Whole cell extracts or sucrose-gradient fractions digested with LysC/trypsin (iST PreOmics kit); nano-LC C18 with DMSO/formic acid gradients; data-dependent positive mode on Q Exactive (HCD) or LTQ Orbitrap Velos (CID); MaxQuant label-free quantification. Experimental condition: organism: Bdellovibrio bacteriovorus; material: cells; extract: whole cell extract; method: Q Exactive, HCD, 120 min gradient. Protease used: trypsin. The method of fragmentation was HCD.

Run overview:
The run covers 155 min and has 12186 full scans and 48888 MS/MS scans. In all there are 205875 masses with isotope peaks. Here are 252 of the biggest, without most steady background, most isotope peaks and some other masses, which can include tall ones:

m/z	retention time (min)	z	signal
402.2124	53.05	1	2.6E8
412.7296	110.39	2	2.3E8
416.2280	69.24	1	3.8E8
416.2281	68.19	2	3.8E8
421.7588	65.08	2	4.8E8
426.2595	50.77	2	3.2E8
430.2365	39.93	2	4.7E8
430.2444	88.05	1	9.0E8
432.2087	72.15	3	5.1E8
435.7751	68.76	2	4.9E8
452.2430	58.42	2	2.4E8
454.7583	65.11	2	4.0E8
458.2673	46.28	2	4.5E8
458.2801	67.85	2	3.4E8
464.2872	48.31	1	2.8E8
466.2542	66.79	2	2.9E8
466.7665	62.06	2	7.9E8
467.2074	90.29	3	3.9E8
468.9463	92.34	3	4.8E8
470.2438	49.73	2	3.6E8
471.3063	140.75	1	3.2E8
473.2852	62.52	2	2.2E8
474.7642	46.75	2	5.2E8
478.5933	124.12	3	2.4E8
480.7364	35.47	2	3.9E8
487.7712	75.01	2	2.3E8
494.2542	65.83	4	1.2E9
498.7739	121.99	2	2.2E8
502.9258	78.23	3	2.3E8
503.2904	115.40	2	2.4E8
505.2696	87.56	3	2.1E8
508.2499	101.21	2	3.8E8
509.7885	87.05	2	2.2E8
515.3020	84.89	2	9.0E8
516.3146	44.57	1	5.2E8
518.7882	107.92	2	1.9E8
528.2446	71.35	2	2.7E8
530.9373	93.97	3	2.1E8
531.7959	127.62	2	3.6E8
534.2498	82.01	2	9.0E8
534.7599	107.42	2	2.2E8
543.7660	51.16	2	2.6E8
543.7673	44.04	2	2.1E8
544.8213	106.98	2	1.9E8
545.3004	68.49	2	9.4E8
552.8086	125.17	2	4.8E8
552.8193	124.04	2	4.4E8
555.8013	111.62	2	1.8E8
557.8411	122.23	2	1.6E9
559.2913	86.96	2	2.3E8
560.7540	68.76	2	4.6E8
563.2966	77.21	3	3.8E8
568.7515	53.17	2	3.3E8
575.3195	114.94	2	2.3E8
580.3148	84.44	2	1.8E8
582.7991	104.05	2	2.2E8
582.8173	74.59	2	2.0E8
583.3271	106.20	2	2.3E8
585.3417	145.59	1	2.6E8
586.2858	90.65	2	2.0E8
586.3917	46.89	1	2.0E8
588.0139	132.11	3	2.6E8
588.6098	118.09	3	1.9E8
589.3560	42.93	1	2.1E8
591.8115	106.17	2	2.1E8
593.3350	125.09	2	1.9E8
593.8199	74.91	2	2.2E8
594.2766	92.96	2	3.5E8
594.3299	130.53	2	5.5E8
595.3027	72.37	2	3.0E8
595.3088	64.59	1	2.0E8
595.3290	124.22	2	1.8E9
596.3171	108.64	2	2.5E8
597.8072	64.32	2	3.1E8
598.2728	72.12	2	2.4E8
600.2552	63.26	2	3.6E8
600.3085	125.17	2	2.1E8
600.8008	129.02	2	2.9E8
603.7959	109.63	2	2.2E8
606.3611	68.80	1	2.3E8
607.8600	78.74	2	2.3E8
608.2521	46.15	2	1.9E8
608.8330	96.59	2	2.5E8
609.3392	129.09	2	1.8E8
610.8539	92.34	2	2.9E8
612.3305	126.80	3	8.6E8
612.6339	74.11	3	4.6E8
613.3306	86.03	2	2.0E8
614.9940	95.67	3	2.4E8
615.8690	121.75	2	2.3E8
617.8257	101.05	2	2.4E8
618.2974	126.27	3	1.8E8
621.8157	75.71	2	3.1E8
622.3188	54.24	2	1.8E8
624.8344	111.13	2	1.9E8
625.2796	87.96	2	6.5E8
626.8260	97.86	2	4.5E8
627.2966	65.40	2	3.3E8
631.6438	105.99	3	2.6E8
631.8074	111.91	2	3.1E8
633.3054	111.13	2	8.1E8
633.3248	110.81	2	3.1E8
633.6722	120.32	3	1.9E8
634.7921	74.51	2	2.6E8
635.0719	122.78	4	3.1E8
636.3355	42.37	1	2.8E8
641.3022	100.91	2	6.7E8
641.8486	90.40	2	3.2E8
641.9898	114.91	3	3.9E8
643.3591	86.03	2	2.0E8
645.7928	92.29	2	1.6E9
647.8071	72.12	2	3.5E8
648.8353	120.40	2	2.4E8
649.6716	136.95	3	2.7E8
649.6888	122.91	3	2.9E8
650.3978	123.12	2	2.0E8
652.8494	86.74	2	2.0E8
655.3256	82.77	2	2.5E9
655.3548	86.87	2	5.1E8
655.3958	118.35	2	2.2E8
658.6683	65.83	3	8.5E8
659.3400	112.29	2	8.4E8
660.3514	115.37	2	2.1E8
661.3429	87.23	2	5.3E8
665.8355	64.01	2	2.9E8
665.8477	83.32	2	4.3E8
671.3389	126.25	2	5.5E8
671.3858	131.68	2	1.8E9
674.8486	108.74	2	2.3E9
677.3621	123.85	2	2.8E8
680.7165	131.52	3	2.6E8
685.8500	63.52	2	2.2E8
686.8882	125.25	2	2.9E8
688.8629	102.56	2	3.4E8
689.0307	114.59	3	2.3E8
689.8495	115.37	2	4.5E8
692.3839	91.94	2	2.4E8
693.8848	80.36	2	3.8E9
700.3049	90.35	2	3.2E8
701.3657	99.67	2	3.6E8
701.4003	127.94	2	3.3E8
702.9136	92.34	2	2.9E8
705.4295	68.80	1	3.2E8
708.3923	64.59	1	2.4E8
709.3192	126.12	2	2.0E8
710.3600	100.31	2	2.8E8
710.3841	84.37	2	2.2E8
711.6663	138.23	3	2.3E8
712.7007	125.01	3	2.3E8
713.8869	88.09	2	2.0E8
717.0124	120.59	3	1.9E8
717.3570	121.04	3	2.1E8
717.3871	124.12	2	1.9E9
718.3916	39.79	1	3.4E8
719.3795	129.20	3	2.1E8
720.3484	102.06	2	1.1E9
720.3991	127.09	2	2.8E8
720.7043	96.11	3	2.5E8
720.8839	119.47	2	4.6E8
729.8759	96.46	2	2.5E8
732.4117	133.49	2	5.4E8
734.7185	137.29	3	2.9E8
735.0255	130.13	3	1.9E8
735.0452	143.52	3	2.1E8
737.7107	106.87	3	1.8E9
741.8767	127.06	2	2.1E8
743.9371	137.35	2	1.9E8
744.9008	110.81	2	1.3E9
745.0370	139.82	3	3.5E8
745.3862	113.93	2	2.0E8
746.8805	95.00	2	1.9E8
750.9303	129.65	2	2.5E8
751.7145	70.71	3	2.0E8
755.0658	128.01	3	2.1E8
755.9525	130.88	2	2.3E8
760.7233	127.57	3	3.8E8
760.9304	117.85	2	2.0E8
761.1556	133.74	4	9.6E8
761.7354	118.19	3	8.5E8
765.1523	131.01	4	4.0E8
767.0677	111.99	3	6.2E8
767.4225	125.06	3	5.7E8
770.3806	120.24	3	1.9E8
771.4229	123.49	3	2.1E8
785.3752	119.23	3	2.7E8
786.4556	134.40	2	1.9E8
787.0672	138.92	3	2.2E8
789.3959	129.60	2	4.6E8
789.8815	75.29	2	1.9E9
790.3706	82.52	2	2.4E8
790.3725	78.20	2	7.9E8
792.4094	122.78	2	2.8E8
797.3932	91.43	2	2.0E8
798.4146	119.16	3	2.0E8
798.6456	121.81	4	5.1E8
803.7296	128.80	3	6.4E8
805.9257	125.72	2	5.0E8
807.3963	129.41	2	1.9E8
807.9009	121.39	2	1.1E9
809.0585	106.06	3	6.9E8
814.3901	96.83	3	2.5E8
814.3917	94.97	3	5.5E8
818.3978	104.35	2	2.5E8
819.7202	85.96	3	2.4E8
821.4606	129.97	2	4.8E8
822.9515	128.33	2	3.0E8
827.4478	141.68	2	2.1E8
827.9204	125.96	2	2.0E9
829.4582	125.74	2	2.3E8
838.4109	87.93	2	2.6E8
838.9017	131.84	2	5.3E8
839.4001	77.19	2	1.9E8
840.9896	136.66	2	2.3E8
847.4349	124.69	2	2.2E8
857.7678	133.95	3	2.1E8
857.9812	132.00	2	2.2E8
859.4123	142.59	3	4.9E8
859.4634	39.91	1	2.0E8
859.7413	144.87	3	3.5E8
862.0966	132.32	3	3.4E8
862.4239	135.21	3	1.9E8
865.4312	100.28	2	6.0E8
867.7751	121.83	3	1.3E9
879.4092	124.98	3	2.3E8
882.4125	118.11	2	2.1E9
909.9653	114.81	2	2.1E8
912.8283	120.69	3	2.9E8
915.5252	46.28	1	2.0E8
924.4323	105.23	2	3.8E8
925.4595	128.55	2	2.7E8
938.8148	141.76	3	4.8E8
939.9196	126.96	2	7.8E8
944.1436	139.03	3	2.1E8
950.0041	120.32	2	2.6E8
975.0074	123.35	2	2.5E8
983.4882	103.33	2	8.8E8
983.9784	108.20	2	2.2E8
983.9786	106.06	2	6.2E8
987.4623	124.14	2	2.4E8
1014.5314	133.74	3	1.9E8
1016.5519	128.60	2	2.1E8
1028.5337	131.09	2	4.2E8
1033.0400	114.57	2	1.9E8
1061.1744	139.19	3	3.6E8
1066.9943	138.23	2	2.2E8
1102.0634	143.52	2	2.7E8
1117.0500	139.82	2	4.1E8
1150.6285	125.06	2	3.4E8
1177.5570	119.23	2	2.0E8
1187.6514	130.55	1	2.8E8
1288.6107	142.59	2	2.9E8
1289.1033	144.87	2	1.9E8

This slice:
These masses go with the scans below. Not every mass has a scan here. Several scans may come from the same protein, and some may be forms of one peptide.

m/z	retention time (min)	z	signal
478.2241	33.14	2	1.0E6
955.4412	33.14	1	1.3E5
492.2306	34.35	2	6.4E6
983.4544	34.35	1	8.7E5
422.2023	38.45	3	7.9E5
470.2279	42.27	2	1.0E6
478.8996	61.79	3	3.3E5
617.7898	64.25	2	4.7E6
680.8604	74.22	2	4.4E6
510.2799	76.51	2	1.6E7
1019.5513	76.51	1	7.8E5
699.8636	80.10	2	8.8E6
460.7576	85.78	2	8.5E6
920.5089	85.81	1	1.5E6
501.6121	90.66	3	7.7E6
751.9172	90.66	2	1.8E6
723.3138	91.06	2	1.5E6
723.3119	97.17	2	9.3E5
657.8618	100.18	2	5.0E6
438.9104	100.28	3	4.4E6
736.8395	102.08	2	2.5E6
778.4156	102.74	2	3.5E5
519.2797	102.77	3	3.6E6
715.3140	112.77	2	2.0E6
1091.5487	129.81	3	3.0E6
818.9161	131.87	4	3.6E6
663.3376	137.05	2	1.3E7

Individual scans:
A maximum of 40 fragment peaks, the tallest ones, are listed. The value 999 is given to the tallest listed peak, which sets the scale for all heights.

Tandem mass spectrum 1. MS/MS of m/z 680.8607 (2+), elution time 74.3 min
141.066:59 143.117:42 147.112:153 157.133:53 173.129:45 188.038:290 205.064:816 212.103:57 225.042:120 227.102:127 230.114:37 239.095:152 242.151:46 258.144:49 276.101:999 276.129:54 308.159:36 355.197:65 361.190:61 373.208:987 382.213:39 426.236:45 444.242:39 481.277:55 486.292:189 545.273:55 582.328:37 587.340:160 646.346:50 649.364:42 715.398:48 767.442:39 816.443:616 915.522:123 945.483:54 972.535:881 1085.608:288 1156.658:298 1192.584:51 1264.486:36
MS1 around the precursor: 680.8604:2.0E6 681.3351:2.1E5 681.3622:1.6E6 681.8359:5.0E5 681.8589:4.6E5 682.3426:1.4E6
Peak labels:
147.112  y1 +K
373.208  y3 +PE
486.292  y4 +L
587.340  y5 +T
715.398  y6 +Q
816.443  y7 +T
915.522  y8 +V
972.535  y9 +G
1085.608  y10 +L
1156.658  y11 +A
205.064  b2 +GM(+15.99)
276.101  b3 +A
545.273  b6 +LGV
258.144  y2-H2O
355.197  y3-H2O
141.066  b2-CH4SO
212.103  b3-CH4SO
481.277  b6-CH4SO
582.328  b7-CH4SO
227.102  int. PE
230.114  int. TQ
242.151  int. ALG
444.242  int. TQTL
What it could be:
#1 GM(+15.99)ALGVTQTLPEK, 99%
Source protein: ATP-dependent zinc metalloprotease FtsH 1 (ftsH1, Q6MLS7)

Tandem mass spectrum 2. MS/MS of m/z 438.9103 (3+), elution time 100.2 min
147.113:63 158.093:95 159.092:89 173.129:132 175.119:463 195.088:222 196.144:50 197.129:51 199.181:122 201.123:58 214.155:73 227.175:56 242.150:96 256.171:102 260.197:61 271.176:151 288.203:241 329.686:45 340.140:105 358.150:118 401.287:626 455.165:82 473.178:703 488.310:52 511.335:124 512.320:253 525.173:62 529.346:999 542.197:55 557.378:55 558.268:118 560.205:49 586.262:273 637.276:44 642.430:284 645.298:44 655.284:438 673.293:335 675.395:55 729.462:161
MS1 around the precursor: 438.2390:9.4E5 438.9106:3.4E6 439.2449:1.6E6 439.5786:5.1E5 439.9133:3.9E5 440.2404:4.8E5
Peak labels:
175.119  y1 +R
288.203  y2 +L
401.287  y3 +I
529.346  y4 +Q
642.430  y5 +I
729.462  y6 +S
195.088  b2 +HG
358.150  b3 +Y
473.178  b4 +D
586.262  b5 +I
673.293  b6 +S
158.093  y1-NH3
271.176  y2-NH3
511.335  y4-H2O
512.320  y4-NH3
340.140  b3-H2O
455.165  b4-H2O
655.284  b6-H2O
558.268  a5
645.298  a6
173.129  int. IS-CO
199.181  int. IL-CO
201.123  int. IS
214.155  int. IQ-CO
227.175  int. IL
242.150  int. IQ
What it could be:
#1 HGYDISIQILR, 99%
Source protein: ATP-dependent zinc metalloprotease FtsH 1 (ftsH1, Q6MLS7)

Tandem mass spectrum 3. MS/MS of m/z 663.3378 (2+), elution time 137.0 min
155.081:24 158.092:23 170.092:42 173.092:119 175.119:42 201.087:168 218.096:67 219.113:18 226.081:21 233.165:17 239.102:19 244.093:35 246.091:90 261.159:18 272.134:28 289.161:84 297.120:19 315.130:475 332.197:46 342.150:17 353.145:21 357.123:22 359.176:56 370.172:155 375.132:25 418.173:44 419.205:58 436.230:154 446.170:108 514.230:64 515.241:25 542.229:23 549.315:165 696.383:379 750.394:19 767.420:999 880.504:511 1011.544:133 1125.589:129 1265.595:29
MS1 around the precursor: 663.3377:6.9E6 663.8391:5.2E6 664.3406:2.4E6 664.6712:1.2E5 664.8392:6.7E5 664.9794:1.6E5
Peak labels:
175.119  y1 +R
289.161  y3 +GG
436.230  y4 +F
549.315  y5 +L
696.383  y6 +F
767.420  y7 +A
880.504  y8 +I
1011.544  y9 +M
1125.589  y10 +N
201.087  b2 +AE
315.130  b3 +N
446.170  b4 +M
158.092  y1-NH3
272.134  y3-NH3
419.205  y4-NH3
750.394  y7-NH3
297.120  b3-H2O
542.229  b5-NH3
173.092  a2
418.173  a4
218.096  int. NM-CO
219.113  int. AF
226.081  int. EN-H2O
233.165  int. FL-CO
244.093  int. EN
246.091  int. NM
261.159  int. FL
332.197  int. IAF
357.123  int. ENM-H2O
359.176  int. NMI
375.132  int. ENM
What it could be:
#1 AENMIAFLFGGR, 99%
Source protein: ATP-dependent zinc metalloprotease FtsH 1 (ftsH1, Q6MLS7)

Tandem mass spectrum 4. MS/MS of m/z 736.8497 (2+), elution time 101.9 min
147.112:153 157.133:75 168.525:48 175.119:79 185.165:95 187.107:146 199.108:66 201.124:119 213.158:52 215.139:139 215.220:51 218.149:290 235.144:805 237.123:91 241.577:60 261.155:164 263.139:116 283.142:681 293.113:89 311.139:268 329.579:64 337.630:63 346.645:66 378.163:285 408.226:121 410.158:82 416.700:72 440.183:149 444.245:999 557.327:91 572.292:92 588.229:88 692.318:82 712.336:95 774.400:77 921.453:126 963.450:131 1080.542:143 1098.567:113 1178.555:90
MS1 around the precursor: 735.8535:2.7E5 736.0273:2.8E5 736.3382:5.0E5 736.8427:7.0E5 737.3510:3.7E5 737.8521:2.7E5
Peak labels:
147.112  y1 +K
218.149  y2 +A
444.245  y4 +PE
557.327  y5 +I
311.139  b2 +FY
440.183  b3 +E
201.124  y2-NH3
1098.567  y10-CH4SO
283.142  a2
215.139  int. TI
293.113  int. YE
What it could be:
#1 FYEIM(+15.99)DTIPEAK, 98%
Source protein: Putative globin (Bd2638, Q6MJX8)

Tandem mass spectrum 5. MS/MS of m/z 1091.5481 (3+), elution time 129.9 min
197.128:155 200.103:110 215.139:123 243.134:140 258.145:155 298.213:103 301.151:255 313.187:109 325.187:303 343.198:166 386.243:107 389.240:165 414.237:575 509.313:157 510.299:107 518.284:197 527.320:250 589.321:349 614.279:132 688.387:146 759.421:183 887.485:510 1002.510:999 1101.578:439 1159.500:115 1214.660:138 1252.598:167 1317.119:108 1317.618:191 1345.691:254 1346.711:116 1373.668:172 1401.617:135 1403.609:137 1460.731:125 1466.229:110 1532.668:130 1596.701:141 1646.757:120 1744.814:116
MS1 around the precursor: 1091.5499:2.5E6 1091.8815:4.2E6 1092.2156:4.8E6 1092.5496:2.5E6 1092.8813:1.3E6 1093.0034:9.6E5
Peak labels:
389.240  y3 +IEK
518.284  y4 +E
589.321  y5 +A
688.387  y6 +V
759.421  y7 +A
887.485  y9 +GA
1002.510  y10 +N(+0.98)
1101.578  y11 +V
1214.660  y12 +L
1345.691  y13 +M
1460.731  y14 +D
1252.598  y23++
1317.119  y24++ +E
1373.668  y25++ +L
215.139  b2 +LT
343.198  b3 +Q
414.237  b4 +A
527.320  b5 +L
258.145  y2-H2O
197.128  b2-H2O
325.187  b3-H2O
509.313  b5-H2O
386.243  a4
200.103  int. QA
243.134  int. LE
298.213  int. ALL
301.151  int. TQA
313.187  int. QAL
1317.618  y24++ isotope
What it could be:
#1 LTQALLEYETIDGHEVDMLVN(+0.98)GAAVAEIEK, 99%
Source protein: ATP-dependent zinc metalloprotease FtsH 1 (ftsH1, Q6MLS7)

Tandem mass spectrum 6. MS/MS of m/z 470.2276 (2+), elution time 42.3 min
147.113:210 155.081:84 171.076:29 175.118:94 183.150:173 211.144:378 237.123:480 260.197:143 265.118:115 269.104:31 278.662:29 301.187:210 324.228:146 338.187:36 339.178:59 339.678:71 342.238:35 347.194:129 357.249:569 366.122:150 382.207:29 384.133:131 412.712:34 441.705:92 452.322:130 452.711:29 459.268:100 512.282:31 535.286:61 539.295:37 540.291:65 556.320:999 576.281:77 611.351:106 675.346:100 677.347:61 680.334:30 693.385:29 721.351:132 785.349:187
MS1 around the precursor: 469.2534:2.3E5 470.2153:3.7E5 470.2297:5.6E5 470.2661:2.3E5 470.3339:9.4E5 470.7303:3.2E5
Peak labels:
175.118  y1 +R
459.268  y4 +GNL
556.320  y5 +P
278.662  y5++
693.385  y6 +H
347.194  y6++
412.712  y7++ +M
384.133  b3 +DMH
539.295  y5-NH3
366.122  b3-H2O
382.207  int. PGNL
What it could be:
#1 DMHPGNLR, 99%
Source protein: Putative globin (Bd2638, Q6MJX8)

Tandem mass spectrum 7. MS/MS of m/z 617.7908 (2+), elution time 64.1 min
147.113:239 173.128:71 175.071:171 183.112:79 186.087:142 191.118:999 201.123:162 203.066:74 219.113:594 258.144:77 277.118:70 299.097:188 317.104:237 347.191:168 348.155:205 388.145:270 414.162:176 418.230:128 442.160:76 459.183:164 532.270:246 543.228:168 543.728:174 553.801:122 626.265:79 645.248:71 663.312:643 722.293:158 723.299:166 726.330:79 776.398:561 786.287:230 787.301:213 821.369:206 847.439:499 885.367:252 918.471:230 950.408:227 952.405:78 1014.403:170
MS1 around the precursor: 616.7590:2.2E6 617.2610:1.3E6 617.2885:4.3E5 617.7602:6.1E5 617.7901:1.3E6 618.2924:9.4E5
Peak labels:
147.113  y1 +K
347.191  y3 +AE
418.230  y4 +A
532.270  y5 +N
663.312  y6 +M
776.398  y7 +I
847.439  y8 +A
918.471  y9 +A
203.066  b2 +DS
317.104  b3 +N
388.145  b4 +A
459.183  b5 +A
258.144  y2-H2O
299.097  b3-H2O
442.160  b5-NH3
175.071  a2
186.087  int. NA
What it could be:
#1 DSNAAIMNAAEK, 99%
Source protein: ATP-dependent zinc metalloprotease FtsH 1 (ftsH1, Q6MLS7)
Probably co-isolated: AFEVC(+57.02)NM(+15.99)SMK/2 at m/z 616.76, with b2 219.113, b3 348.155, y5 626.265, y7 885.367, y8 1014.403

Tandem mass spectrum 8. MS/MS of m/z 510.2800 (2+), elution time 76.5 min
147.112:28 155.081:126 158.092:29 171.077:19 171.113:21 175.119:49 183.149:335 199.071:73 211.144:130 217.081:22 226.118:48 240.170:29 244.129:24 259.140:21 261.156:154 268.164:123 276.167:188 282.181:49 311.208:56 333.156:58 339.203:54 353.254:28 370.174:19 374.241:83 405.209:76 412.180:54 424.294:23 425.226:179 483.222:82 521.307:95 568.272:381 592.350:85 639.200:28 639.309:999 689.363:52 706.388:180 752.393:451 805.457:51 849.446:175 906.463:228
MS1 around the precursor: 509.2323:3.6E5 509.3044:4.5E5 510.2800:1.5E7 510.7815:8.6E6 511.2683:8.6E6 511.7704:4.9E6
Peak labels:
175.119  y1 +R
276.167  y2 +T
405.209  y3 +E
568.272  y4 +Y
639.309  y5 +A
752.393  y6 +L
849.446  y7 +P
425.226  y7++
906.463  y8 +G
171.113  b2 +LG
268.164  b3 +P
158.092  y1-NH3
259.140  y2-NH3
240.170  a3
155.081  int. GP
183.149  int. PL-CO
211.144  int. PL
282.181  int. PLA
339.203  int. GPLA
What it could be:
#1 LGPLAYETR, 99%
Source protein: ATP-dependent zinc metalloprotease FtsH 1 (ftsH1, Q6MLS7)

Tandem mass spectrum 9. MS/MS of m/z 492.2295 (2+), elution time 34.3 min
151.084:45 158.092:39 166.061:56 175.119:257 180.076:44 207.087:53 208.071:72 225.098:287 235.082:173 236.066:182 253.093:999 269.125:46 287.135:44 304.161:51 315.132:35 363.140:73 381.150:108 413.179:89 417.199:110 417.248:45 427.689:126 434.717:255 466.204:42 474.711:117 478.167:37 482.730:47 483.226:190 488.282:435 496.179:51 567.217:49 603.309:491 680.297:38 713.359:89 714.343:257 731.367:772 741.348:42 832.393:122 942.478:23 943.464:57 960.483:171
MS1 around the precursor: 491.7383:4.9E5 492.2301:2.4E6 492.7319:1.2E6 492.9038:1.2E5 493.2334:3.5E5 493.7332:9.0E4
Peak labels:
175.119  y1 +R
304.161  y2 +E
417.248  y3 +L
488.282  y4 +A
603.309  y5 +D
731.367  y6 +Q
434.717  y7++ +H
253.093  b2 +DH
381.150  b3 +Q
496.179  b4 +D
567.217  b5 +A
680.297  b6 +L
158.092  y1-NH3
287.135  y2-NH3
713.359  y6-H2O
714.343  y6-NH3
235.082  b2-H2O
363.140  b3-H2O
478.167  b4-H2O
225.098  a2
483.226  p-H2O++
315.132  int. QDA
What it could be:
#1 DHQDALER, 99%
Source protein: ATP-dependent zinc metalloprotease FtsH 1 (ftsH1, Q6MLS7)

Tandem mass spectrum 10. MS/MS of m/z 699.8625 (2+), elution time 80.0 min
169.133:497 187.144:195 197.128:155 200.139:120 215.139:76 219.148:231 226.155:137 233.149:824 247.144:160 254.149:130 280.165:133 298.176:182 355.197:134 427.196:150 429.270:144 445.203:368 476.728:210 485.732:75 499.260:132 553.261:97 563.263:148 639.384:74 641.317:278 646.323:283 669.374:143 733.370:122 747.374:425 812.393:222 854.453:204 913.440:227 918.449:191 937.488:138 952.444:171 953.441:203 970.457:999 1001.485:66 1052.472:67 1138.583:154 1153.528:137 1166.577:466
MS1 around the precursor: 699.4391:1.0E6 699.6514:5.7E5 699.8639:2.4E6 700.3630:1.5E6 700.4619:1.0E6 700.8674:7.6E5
Peak labels:
233.149  y2 +TI
429.270  y4 +PV
445.203  b5
641.317  b7 +PV
812.393  b9 +GN
913.440  b10 +T
970.457  b11 +G
485.732  b11++
1166.577  b13 +PV
215.139  y2-H2O
937.488  y10-NH3
427.196  b5-H2O
952.444  b11-H2O
476.728  b11-H2O++
1138.583  a13
169.133  int. PV-CO
197.128  int. PV
254.149  int. PVG
280.165  int. PVT-H2O
298.176  int. PVT
355.197  int. TGPV
953.441  b11-H2O isotope
What it could be:
#1 KGSGDPVGNTGPVTI, 90%
Source protein: ATP-dependent zinc metalloprotease FtsH 1 (ftsH1, Q6MLS7)

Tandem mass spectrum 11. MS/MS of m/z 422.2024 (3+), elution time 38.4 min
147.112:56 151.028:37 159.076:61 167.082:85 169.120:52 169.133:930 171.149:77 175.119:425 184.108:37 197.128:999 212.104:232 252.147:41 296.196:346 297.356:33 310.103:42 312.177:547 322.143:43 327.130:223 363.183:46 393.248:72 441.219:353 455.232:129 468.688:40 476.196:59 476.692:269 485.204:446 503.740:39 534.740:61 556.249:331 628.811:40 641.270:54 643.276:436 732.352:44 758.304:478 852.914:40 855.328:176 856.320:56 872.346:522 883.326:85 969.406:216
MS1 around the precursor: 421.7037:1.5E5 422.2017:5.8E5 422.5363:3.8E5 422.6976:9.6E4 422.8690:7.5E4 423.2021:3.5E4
Peak labels:
175.119  y1 +R
312.177  y2 +H
441.219  y3 +E
556.249  y4 +D
643.276  y5 +S
322.143  y5++
758.304  y6 +D
872.346  y7 +N
969.406  y8 +P
485.204  y8++
534.740  y9++ +V
197.128  b2 +PV
296.196  b3 +V
393.248  b4 +P
855.328  y7-NH3
476.196  y8-H2O++
476.692  y8-NH3++
169.133  a2
184.108  int. PN-CO
212.104  int. PN
327.130  int. PND
What it could be:
#1 PVVPNDSDEHR, 99%
Source protein: Motility protein B (motB, Q6URI0)

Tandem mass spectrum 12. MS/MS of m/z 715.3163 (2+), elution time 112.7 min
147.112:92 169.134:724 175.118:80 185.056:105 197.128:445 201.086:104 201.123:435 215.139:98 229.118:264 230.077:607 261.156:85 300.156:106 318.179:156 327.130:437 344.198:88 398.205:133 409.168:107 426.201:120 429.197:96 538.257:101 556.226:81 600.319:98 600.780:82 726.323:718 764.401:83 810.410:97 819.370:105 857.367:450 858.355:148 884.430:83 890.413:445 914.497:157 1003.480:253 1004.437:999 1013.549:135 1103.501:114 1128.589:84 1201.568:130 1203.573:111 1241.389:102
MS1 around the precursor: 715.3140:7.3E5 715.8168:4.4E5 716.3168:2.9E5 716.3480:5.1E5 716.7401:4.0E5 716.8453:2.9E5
Peak labels:
147.112  y1 +K
261.156  y2 +N
318.179  y3 +G
538.257  y5 +GY
726.323  y7 +GM
857.367  y8 +M
1004.437  y9 +F
1103.501  y10 +V
600.780  y11++ +P
230.077  b2 +DN
327.130  b3 +P
426.201  b4 +V
409.168  b4-NH3
398.205  a4
169.134  int. PV-CO
197.128  int. PV
344.198  int. PVF
What it could be:
#1 DNPVFMGMGYGNK, 99%
Source protein: ATP-dependent zinc metalloprotease FtsH 1 (ftsH1, Q6MLS7)

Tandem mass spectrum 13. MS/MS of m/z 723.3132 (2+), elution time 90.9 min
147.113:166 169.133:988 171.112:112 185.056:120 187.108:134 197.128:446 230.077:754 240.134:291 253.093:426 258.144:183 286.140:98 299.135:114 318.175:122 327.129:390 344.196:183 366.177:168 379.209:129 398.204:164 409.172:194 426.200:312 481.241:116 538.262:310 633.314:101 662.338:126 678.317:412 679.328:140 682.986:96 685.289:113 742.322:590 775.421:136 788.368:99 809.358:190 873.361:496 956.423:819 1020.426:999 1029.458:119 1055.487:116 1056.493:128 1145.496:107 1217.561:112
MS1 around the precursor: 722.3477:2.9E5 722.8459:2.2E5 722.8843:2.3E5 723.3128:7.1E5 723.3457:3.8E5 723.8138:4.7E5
Relative to scan 12, this peptide measures about 15.99 Da heavier. Recurring here: scan 12's b2, b3, b4, y1, y3 and y5. Moved by the same mass: that scan's y7 to 742.322, y8 to 873.361, y9 to 1020.426.
Peak labels:
147.113  y1 +K
318.175  y3 +GN
481.241  y4 +Y
538.262  y5 +G
742.322  y7 +GM(+15.99)
873.361  y8 +M
1020.426  y9 +F
230.077  b2 +DN
327.129  b3 +P
426.200  b4 +V
678.317  y7-CH4SO
809.358  y8-CH4SO
956.423  y9-CH4SO
409.172  b4-NH3
299.135  a3
398.204  a4
169.133  int. PV-CO
197.128  int. PV
344.196  int. PVF
What it could be:
#1 DNPVFMGM(+15.99)GYGNK, 99%
Source protein: ATP-dependent zinc metalloprotease FtsH 1 (ftsH1, Q6MLS7)

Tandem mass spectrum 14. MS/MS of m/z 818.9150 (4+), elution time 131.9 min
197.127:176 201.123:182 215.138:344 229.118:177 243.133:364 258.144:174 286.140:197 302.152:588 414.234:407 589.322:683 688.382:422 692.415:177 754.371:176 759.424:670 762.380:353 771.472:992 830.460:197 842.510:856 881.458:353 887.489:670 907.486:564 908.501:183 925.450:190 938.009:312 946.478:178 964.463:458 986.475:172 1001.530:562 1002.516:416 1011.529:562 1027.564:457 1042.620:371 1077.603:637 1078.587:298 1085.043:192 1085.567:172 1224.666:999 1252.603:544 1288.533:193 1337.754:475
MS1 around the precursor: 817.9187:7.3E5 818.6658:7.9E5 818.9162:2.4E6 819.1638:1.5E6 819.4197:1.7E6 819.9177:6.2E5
Peak labels:
589.322  y5
688.382  y6 +V
759.424  y7 +A
830.460  y8 +A
887.489  y9 +G
1001.530  y10 +N
215.138  b2 +LT
414.234  b4 +QA
964.463  b17++
258.144  y2-H2O
197.127  b2-H2O
286.140  int. IDG
What it could be:
#1 LTQALLEYETIDGHEVDMLVNGAAVAEIEK isolated at M+1, 50%
#2 LTQALLEYETIDGHEVDMLVN(+0.98)GAAVAEIEK, 40%
Deamidation and a 13C precursor both add about 1 Da.
Source protein: ATP-dependent zinc metalloprotease FtsH 1 (ftsH1, Q6MLS7)

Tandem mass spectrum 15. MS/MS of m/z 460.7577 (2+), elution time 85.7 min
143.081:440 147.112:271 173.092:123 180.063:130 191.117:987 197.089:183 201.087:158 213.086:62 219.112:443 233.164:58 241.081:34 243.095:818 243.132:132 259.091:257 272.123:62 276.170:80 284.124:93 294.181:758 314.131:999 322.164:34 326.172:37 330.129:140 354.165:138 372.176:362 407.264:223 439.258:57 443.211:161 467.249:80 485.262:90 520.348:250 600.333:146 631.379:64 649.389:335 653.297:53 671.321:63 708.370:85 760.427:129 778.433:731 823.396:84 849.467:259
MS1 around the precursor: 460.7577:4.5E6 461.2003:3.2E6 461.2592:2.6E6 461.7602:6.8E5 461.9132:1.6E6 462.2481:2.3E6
Peak labels:
147.112  y1 +K
294.181  y2 +F
407.264  y3 +I
520.348  y4 +L
649.389  y5 +E
778.433  y6 +E
849.467  y7 +A
143.081  b2 +AA
272.123  b3 +E
276.170  y2-H2O
631.379  y5-H2O
760.427  y6-H2O
330.129  int. AEE
354.165  int. EEL-H2O
372.176  int. EEL
443.211  int. AEEL
485.262  int. EELI
What it could be:
#1 AAEELIFK, 99%
Source protein: ATP-dependent zinc metalloprotease FtsH 1 (ftsH1, Q6MLS7)

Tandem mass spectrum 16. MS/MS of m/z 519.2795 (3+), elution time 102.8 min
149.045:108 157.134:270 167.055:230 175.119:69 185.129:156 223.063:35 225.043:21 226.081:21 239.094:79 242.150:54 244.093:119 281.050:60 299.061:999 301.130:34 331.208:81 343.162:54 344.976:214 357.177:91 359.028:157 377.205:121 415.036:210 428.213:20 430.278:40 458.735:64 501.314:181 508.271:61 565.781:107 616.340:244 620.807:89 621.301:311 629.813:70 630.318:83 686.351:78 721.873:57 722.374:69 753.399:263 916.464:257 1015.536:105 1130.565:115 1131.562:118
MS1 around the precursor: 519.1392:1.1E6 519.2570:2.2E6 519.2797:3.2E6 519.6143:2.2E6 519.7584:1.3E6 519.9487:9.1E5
Peak labels:
175.119  y1 +R
331.208  y3 +GV
430.278  y4 +V
501.314  y5 +A
616.340  y6 +D
753.399  y7 +H
377.205  y7++
916.464  y8 +Y
458.735  y8++
1015.536  y9 +V
508.271  y9++
1130.565  y10 +D
565.781  y10++
629.813  y11++ +Q
686.351  y12++ +I
721.873  y13++ +A
185.129  b2 +LA
620.807  y11-H2O++
621.301  y11-NH3++
157.134  a2
242.150  int. IQ
244.093  int. QD
301.130  int. YH
343.162  int. QDV
357.177  int. IQD
428.213  int. AIQD
630.318  y11++ isotope
722.374  y13++ isotope
1131.562  y10 isotope
What it could be:
#1 LAIQDVYHDAVGVR, 99%
Source protein: Motility protein B (motB, Q6URI0)

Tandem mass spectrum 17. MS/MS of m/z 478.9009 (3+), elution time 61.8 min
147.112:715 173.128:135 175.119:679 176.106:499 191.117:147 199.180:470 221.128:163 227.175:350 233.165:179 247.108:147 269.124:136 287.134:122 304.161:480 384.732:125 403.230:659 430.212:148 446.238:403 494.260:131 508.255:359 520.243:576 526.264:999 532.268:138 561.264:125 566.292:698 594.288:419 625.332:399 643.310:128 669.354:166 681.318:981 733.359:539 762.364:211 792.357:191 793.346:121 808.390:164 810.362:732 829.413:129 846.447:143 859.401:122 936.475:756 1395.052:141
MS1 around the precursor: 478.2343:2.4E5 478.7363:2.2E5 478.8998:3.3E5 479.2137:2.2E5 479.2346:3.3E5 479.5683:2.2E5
Peak labels:
175.119  y1 +R
304.161  y2 +E
403.230  y3 +V
566.292  y4 +Y
681.318  y5 +D
810.362  y6 +E
526.264  b6
625.332  b7 +V
287.134  y2-NH3
792.357  y6-H2O
793.346  y6-NH3
508.255  b6-H2O
269.124  int. GGPG
What it could be:
#1 KGGPGEVEDYVER, 99%
Source protein: Motility protein B (motB, Q6URI0)

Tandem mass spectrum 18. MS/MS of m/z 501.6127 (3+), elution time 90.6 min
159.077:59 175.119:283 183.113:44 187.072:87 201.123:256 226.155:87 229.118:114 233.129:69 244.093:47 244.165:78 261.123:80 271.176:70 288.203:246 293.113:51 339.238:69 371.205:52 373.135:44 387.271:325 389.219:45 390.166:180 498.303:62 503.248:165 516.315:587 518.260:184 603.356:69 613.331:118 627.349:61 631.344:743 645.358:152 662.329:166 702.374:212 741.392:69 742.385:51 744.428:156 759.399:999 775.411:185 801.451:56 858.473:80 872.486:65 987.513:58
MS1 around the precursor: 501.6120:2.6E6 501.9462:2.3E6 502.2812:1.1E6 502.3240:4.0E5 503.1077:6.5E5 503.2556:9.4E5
Peak labels:
175.119  y1 +R
288.203  y2 +L
387.271  y3 +V
516.315  y4 +E
645.358  y5 +E
702.374  y6 +G
759.399  y7 +G
872.486  y8 +L
226.155  b2 +KP
389.219  b3 +Y
518.260  b4 +E
631.344  b5 +L
744.428  b6 +L
801.451  b7 +G
858.473  b8 +G
987.513  b9 +E
271.176  y2-NH3
498.303  y4-H2O
627.349  y5-H2O
741.392  y7-H2O
371.205  b3-H2O
613.331  b5-H2O
159.077  int. GE-CO
187.072  int. GE
201.123  int. EV-CO
229.118  int. EV
233.129  int. PY-CO
244.093  int. GGE
261.123  int. PY
293.113  int. YE
373.135  int. GGEE
390.166  int. PYE
503.248  int. PYEL
What it could be:
#1 KPYELLGGEEVLR, 99%
Source protein: Putative globin (Bd2638, Q6MJX8)

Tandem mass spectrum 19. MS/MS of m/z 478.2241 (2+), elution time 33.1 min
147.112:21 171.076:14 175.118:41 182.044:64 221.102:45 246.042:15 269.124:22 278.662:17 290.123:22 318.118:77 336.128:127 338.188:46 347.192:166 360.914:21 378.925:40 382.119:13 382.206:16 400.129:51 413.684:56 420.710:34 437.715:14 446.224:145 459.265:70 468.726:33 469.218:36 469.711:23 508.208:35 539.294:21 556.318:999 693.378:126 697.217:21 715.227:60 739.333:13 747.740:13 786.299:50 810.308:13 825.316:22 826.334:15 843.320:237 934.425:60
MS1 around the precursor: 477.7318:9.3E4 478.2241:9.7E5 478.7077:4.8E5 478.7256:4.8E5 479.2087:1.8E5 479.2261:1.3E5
Against scan 6, the neutral mass is about 15.99 Da heavier. Shared peaks include scan 6's y1, y4, y5, y5++, y6 and y6++. Moved by the same mass, divided by the ion's charge: scan 6's b3 to 400.129, y7++ to 420.710.
Peak labels:
175.118  y1 +R
459.265  y4 +GNL
556.318  y5 +P
278.662  y5++
693.378  y6 +H
347.192  y6++
420.710  y7++ +M(+15.99)
400.129  b3 +DM(+15.99)H
539.294  y5-NH3
336.128  b3-CH4SO
382.119  b3-H2O
446.224  p-CH4SO++
469.218  p-H2O++
469.711  p-NH3++
269.124  int. PGN
382.206  int. PGNL
What it could be:
#1 DM(+15.99)HPGNLR, 99%
Source protein: Putative globin (Bd2638, Q6MJX8)

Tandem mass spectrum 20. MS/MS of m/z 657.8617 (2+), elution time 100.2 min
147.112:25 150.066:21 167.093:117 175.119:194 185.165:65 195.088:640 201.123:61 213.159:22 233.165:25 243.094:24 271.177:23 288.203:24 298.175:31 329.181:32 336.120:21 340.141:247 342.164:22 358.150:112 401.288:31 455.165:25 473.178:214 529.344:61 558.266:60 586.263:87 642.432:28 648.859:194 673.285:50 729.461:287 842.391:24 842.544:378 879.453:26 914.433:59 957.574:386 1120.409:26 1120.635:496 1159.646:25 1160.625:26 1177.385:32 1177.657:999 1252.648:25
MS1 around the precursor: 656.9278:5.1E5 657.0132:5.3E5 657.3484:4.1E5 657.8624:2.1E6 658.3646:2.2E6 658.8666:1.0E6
Same neutral mass as scan 2, at another charge and at about the same time. Recurring here: scan 2's b5, b6, y1, y2, y3, y4, y5 and y6.
Peak labels:
175.119  y1 +R
288.203  y2 +L
401.288  y3 +I
529.344  y4 +Q
642.432  y5 +I
729.461  y6 +S
842.544  y7 +I
957.574  y8 +D
1120.635  y9 +Y
1177.657  y10 +G
195.088  b2 +HG
358.150  b3 +Y
473.178  b4 +D
586.263  b5 +I
673.285  b6 +S
914.433  b8 +IQ
271.177  y2-NH3
1159.646  y10-H2O
1160.625  y10-NH3
340.141  b3-H2O
455.165  b4-H2O
167.093  a2
558.266  a5
648.859  p-H2O++
201.123  int. IS
329.181  int. SIQ
336.120  int. GYD
What it could be:
#1 HGYDISIQILR, 99%
Source protein: ATP-dependent zinc metalloprotease FtsH 1 (ftsH1, Q6MLS7)

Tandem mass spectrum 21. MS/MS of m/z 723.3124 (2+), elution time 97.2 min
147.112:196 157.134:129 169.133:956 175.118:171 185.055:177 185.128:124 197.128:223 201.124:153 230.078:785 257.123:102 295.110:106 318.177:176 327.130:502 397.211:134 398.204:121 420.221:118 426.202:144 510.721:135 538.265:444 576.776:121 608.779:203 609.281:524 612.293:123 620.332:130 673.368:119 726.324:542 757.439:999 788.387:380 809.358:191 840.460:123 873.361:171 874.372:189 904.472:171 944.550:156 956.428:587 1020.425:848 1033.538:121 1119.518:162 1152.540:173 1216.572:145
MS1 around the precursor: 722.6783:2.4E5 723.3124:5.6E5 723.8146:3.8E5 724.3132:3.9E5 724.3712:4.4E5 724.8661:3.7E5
The same precursor as scan 13, but 6 min later. A modification may sit on another residue here, which would move the fragments between the two sites. Recurring here: that scan's b2, b3, b4, y1, y3, y5, y8 and y9.
Peak labels:
147.112  y1 +K
318.177  y3 +GN
538.265  y5 +GY
726.324  y7 +GM
873.361  y8 +M(+15.99)
1020.425  y9 +F
510.721  y9++
1119.518  y10 +V
1216.572  y11 +P
608.779  y11++
230.078  b2 +DN
327.130  b3 +P
426.202  b4 +V
809.358  y8-CH4SO
956.428  y9-CH4SO
576.776  y11-CH4SO++
398.204  a4
169.133  int. PV-CO
197.128  int. PV
295.110  int. FM(+15.99)
874.372  y8 isotope
What it could be:
#1 DNPVFM(+15.99)GMGYGNK, 99%
Source protein: ATP-dependent zinc metalloprotease FtsH 1 (ftsH1, Q6MLS7)

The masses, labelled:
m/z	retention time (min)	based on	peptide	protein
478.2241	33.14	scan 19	DM(+15.99)HPGNLR	Putative globin (Q6MJX8)
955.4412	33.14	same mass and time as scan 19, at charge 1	DM(+15.99)HPGNLR	Putative globin (Q6MJX8)
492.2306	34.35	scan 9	DHQDALER	ftsH1
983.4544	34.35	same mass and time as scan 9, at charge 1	DHQDALER	ftsH1
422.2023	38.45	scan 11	PVVPNDSDEHR	motB
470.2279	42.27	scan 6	DMHPGNLR	Putative globin (Q6MJX8)
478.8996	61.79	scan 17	KGGPGEVEDYVER	motB
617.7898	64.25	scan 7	DSNAAIMNAAEK	ftsH1
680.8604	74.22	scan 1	GM(+15.99)ALGVTQTLPEK	ftsH1
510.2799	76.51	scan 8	LGPLAYETR	ftsH1
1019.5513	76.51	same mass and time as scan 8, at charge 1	LGPLAYETR	ftsH1
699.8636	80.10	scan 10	KGSGDPVGNTGPVTI	ftsH1
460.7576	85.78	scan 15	AAEELIFK	ftsH1
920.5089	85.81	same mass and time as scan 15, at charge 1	AAEELIFK	ftsH1
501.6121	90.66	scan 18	KPYELLGGEEVLR	Putative globin (Q6MJX8)
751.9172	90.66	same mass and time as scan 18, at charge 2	KPYELLGGEEVLR	Putative globin (Q6MJX8)
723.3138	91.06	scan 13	DNPVFMGM(+15.99)GYGNK	ftsH1
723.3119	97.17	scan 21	DNPVFM(+15.99)GMGYGNK	ftsH1
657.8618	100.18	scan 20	HGYDISIQILR	ftsH1
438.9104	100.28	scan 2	HGYDISIQILR	ftsH1
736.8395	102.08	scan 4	FYEIM(+15.99)DTIPEAK	Putative globin (Q6MJX8)
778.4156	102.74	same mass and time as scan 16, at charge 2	LAIQDVYHDAVGVR	motB
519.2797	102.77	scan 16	LAIQDVYHDAVGVR	motB
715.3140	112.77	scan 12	DNPVFMGMGYGNK	ftsH1
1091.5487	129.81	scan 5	LTQALLEYETIDGHEVDMLVN(+0.98)GAAVAEIEK	ftsH1
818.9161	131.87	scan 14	LTQALLEYETIDGHEVDMLVNGAAVAEIEK isolated at M+1 (uncertain)	ftsH1
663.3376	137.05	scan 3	AENMIAFLFGGR	ftsH1

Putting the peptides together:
- Scans 1, 2, 3, 5, 7, 8, 9, 10, 12, 13, 14, 15, 20 and 21: 10 peptides of ATP-dependent zinc metalloprotease FtsH 1 (ftsH1, Q6MLS7). These scans cover residues 451-463, 473-492, 521-542, 564-612 and 619-645 of its 645 residues.
- Scans 4, 6, 18 and 19: 3 peptides of Putative globin (Bd2638, Q6MJX8). These scans cover residues 6-18, 24-35 and 39-46 of its 137 residues.
- Scans 11, 16 and 17: 3 peptides of Motility protein B (motB, Q6URI0). These scans cover residues 89-101, 114-127 and 219-229 of its 248 residues.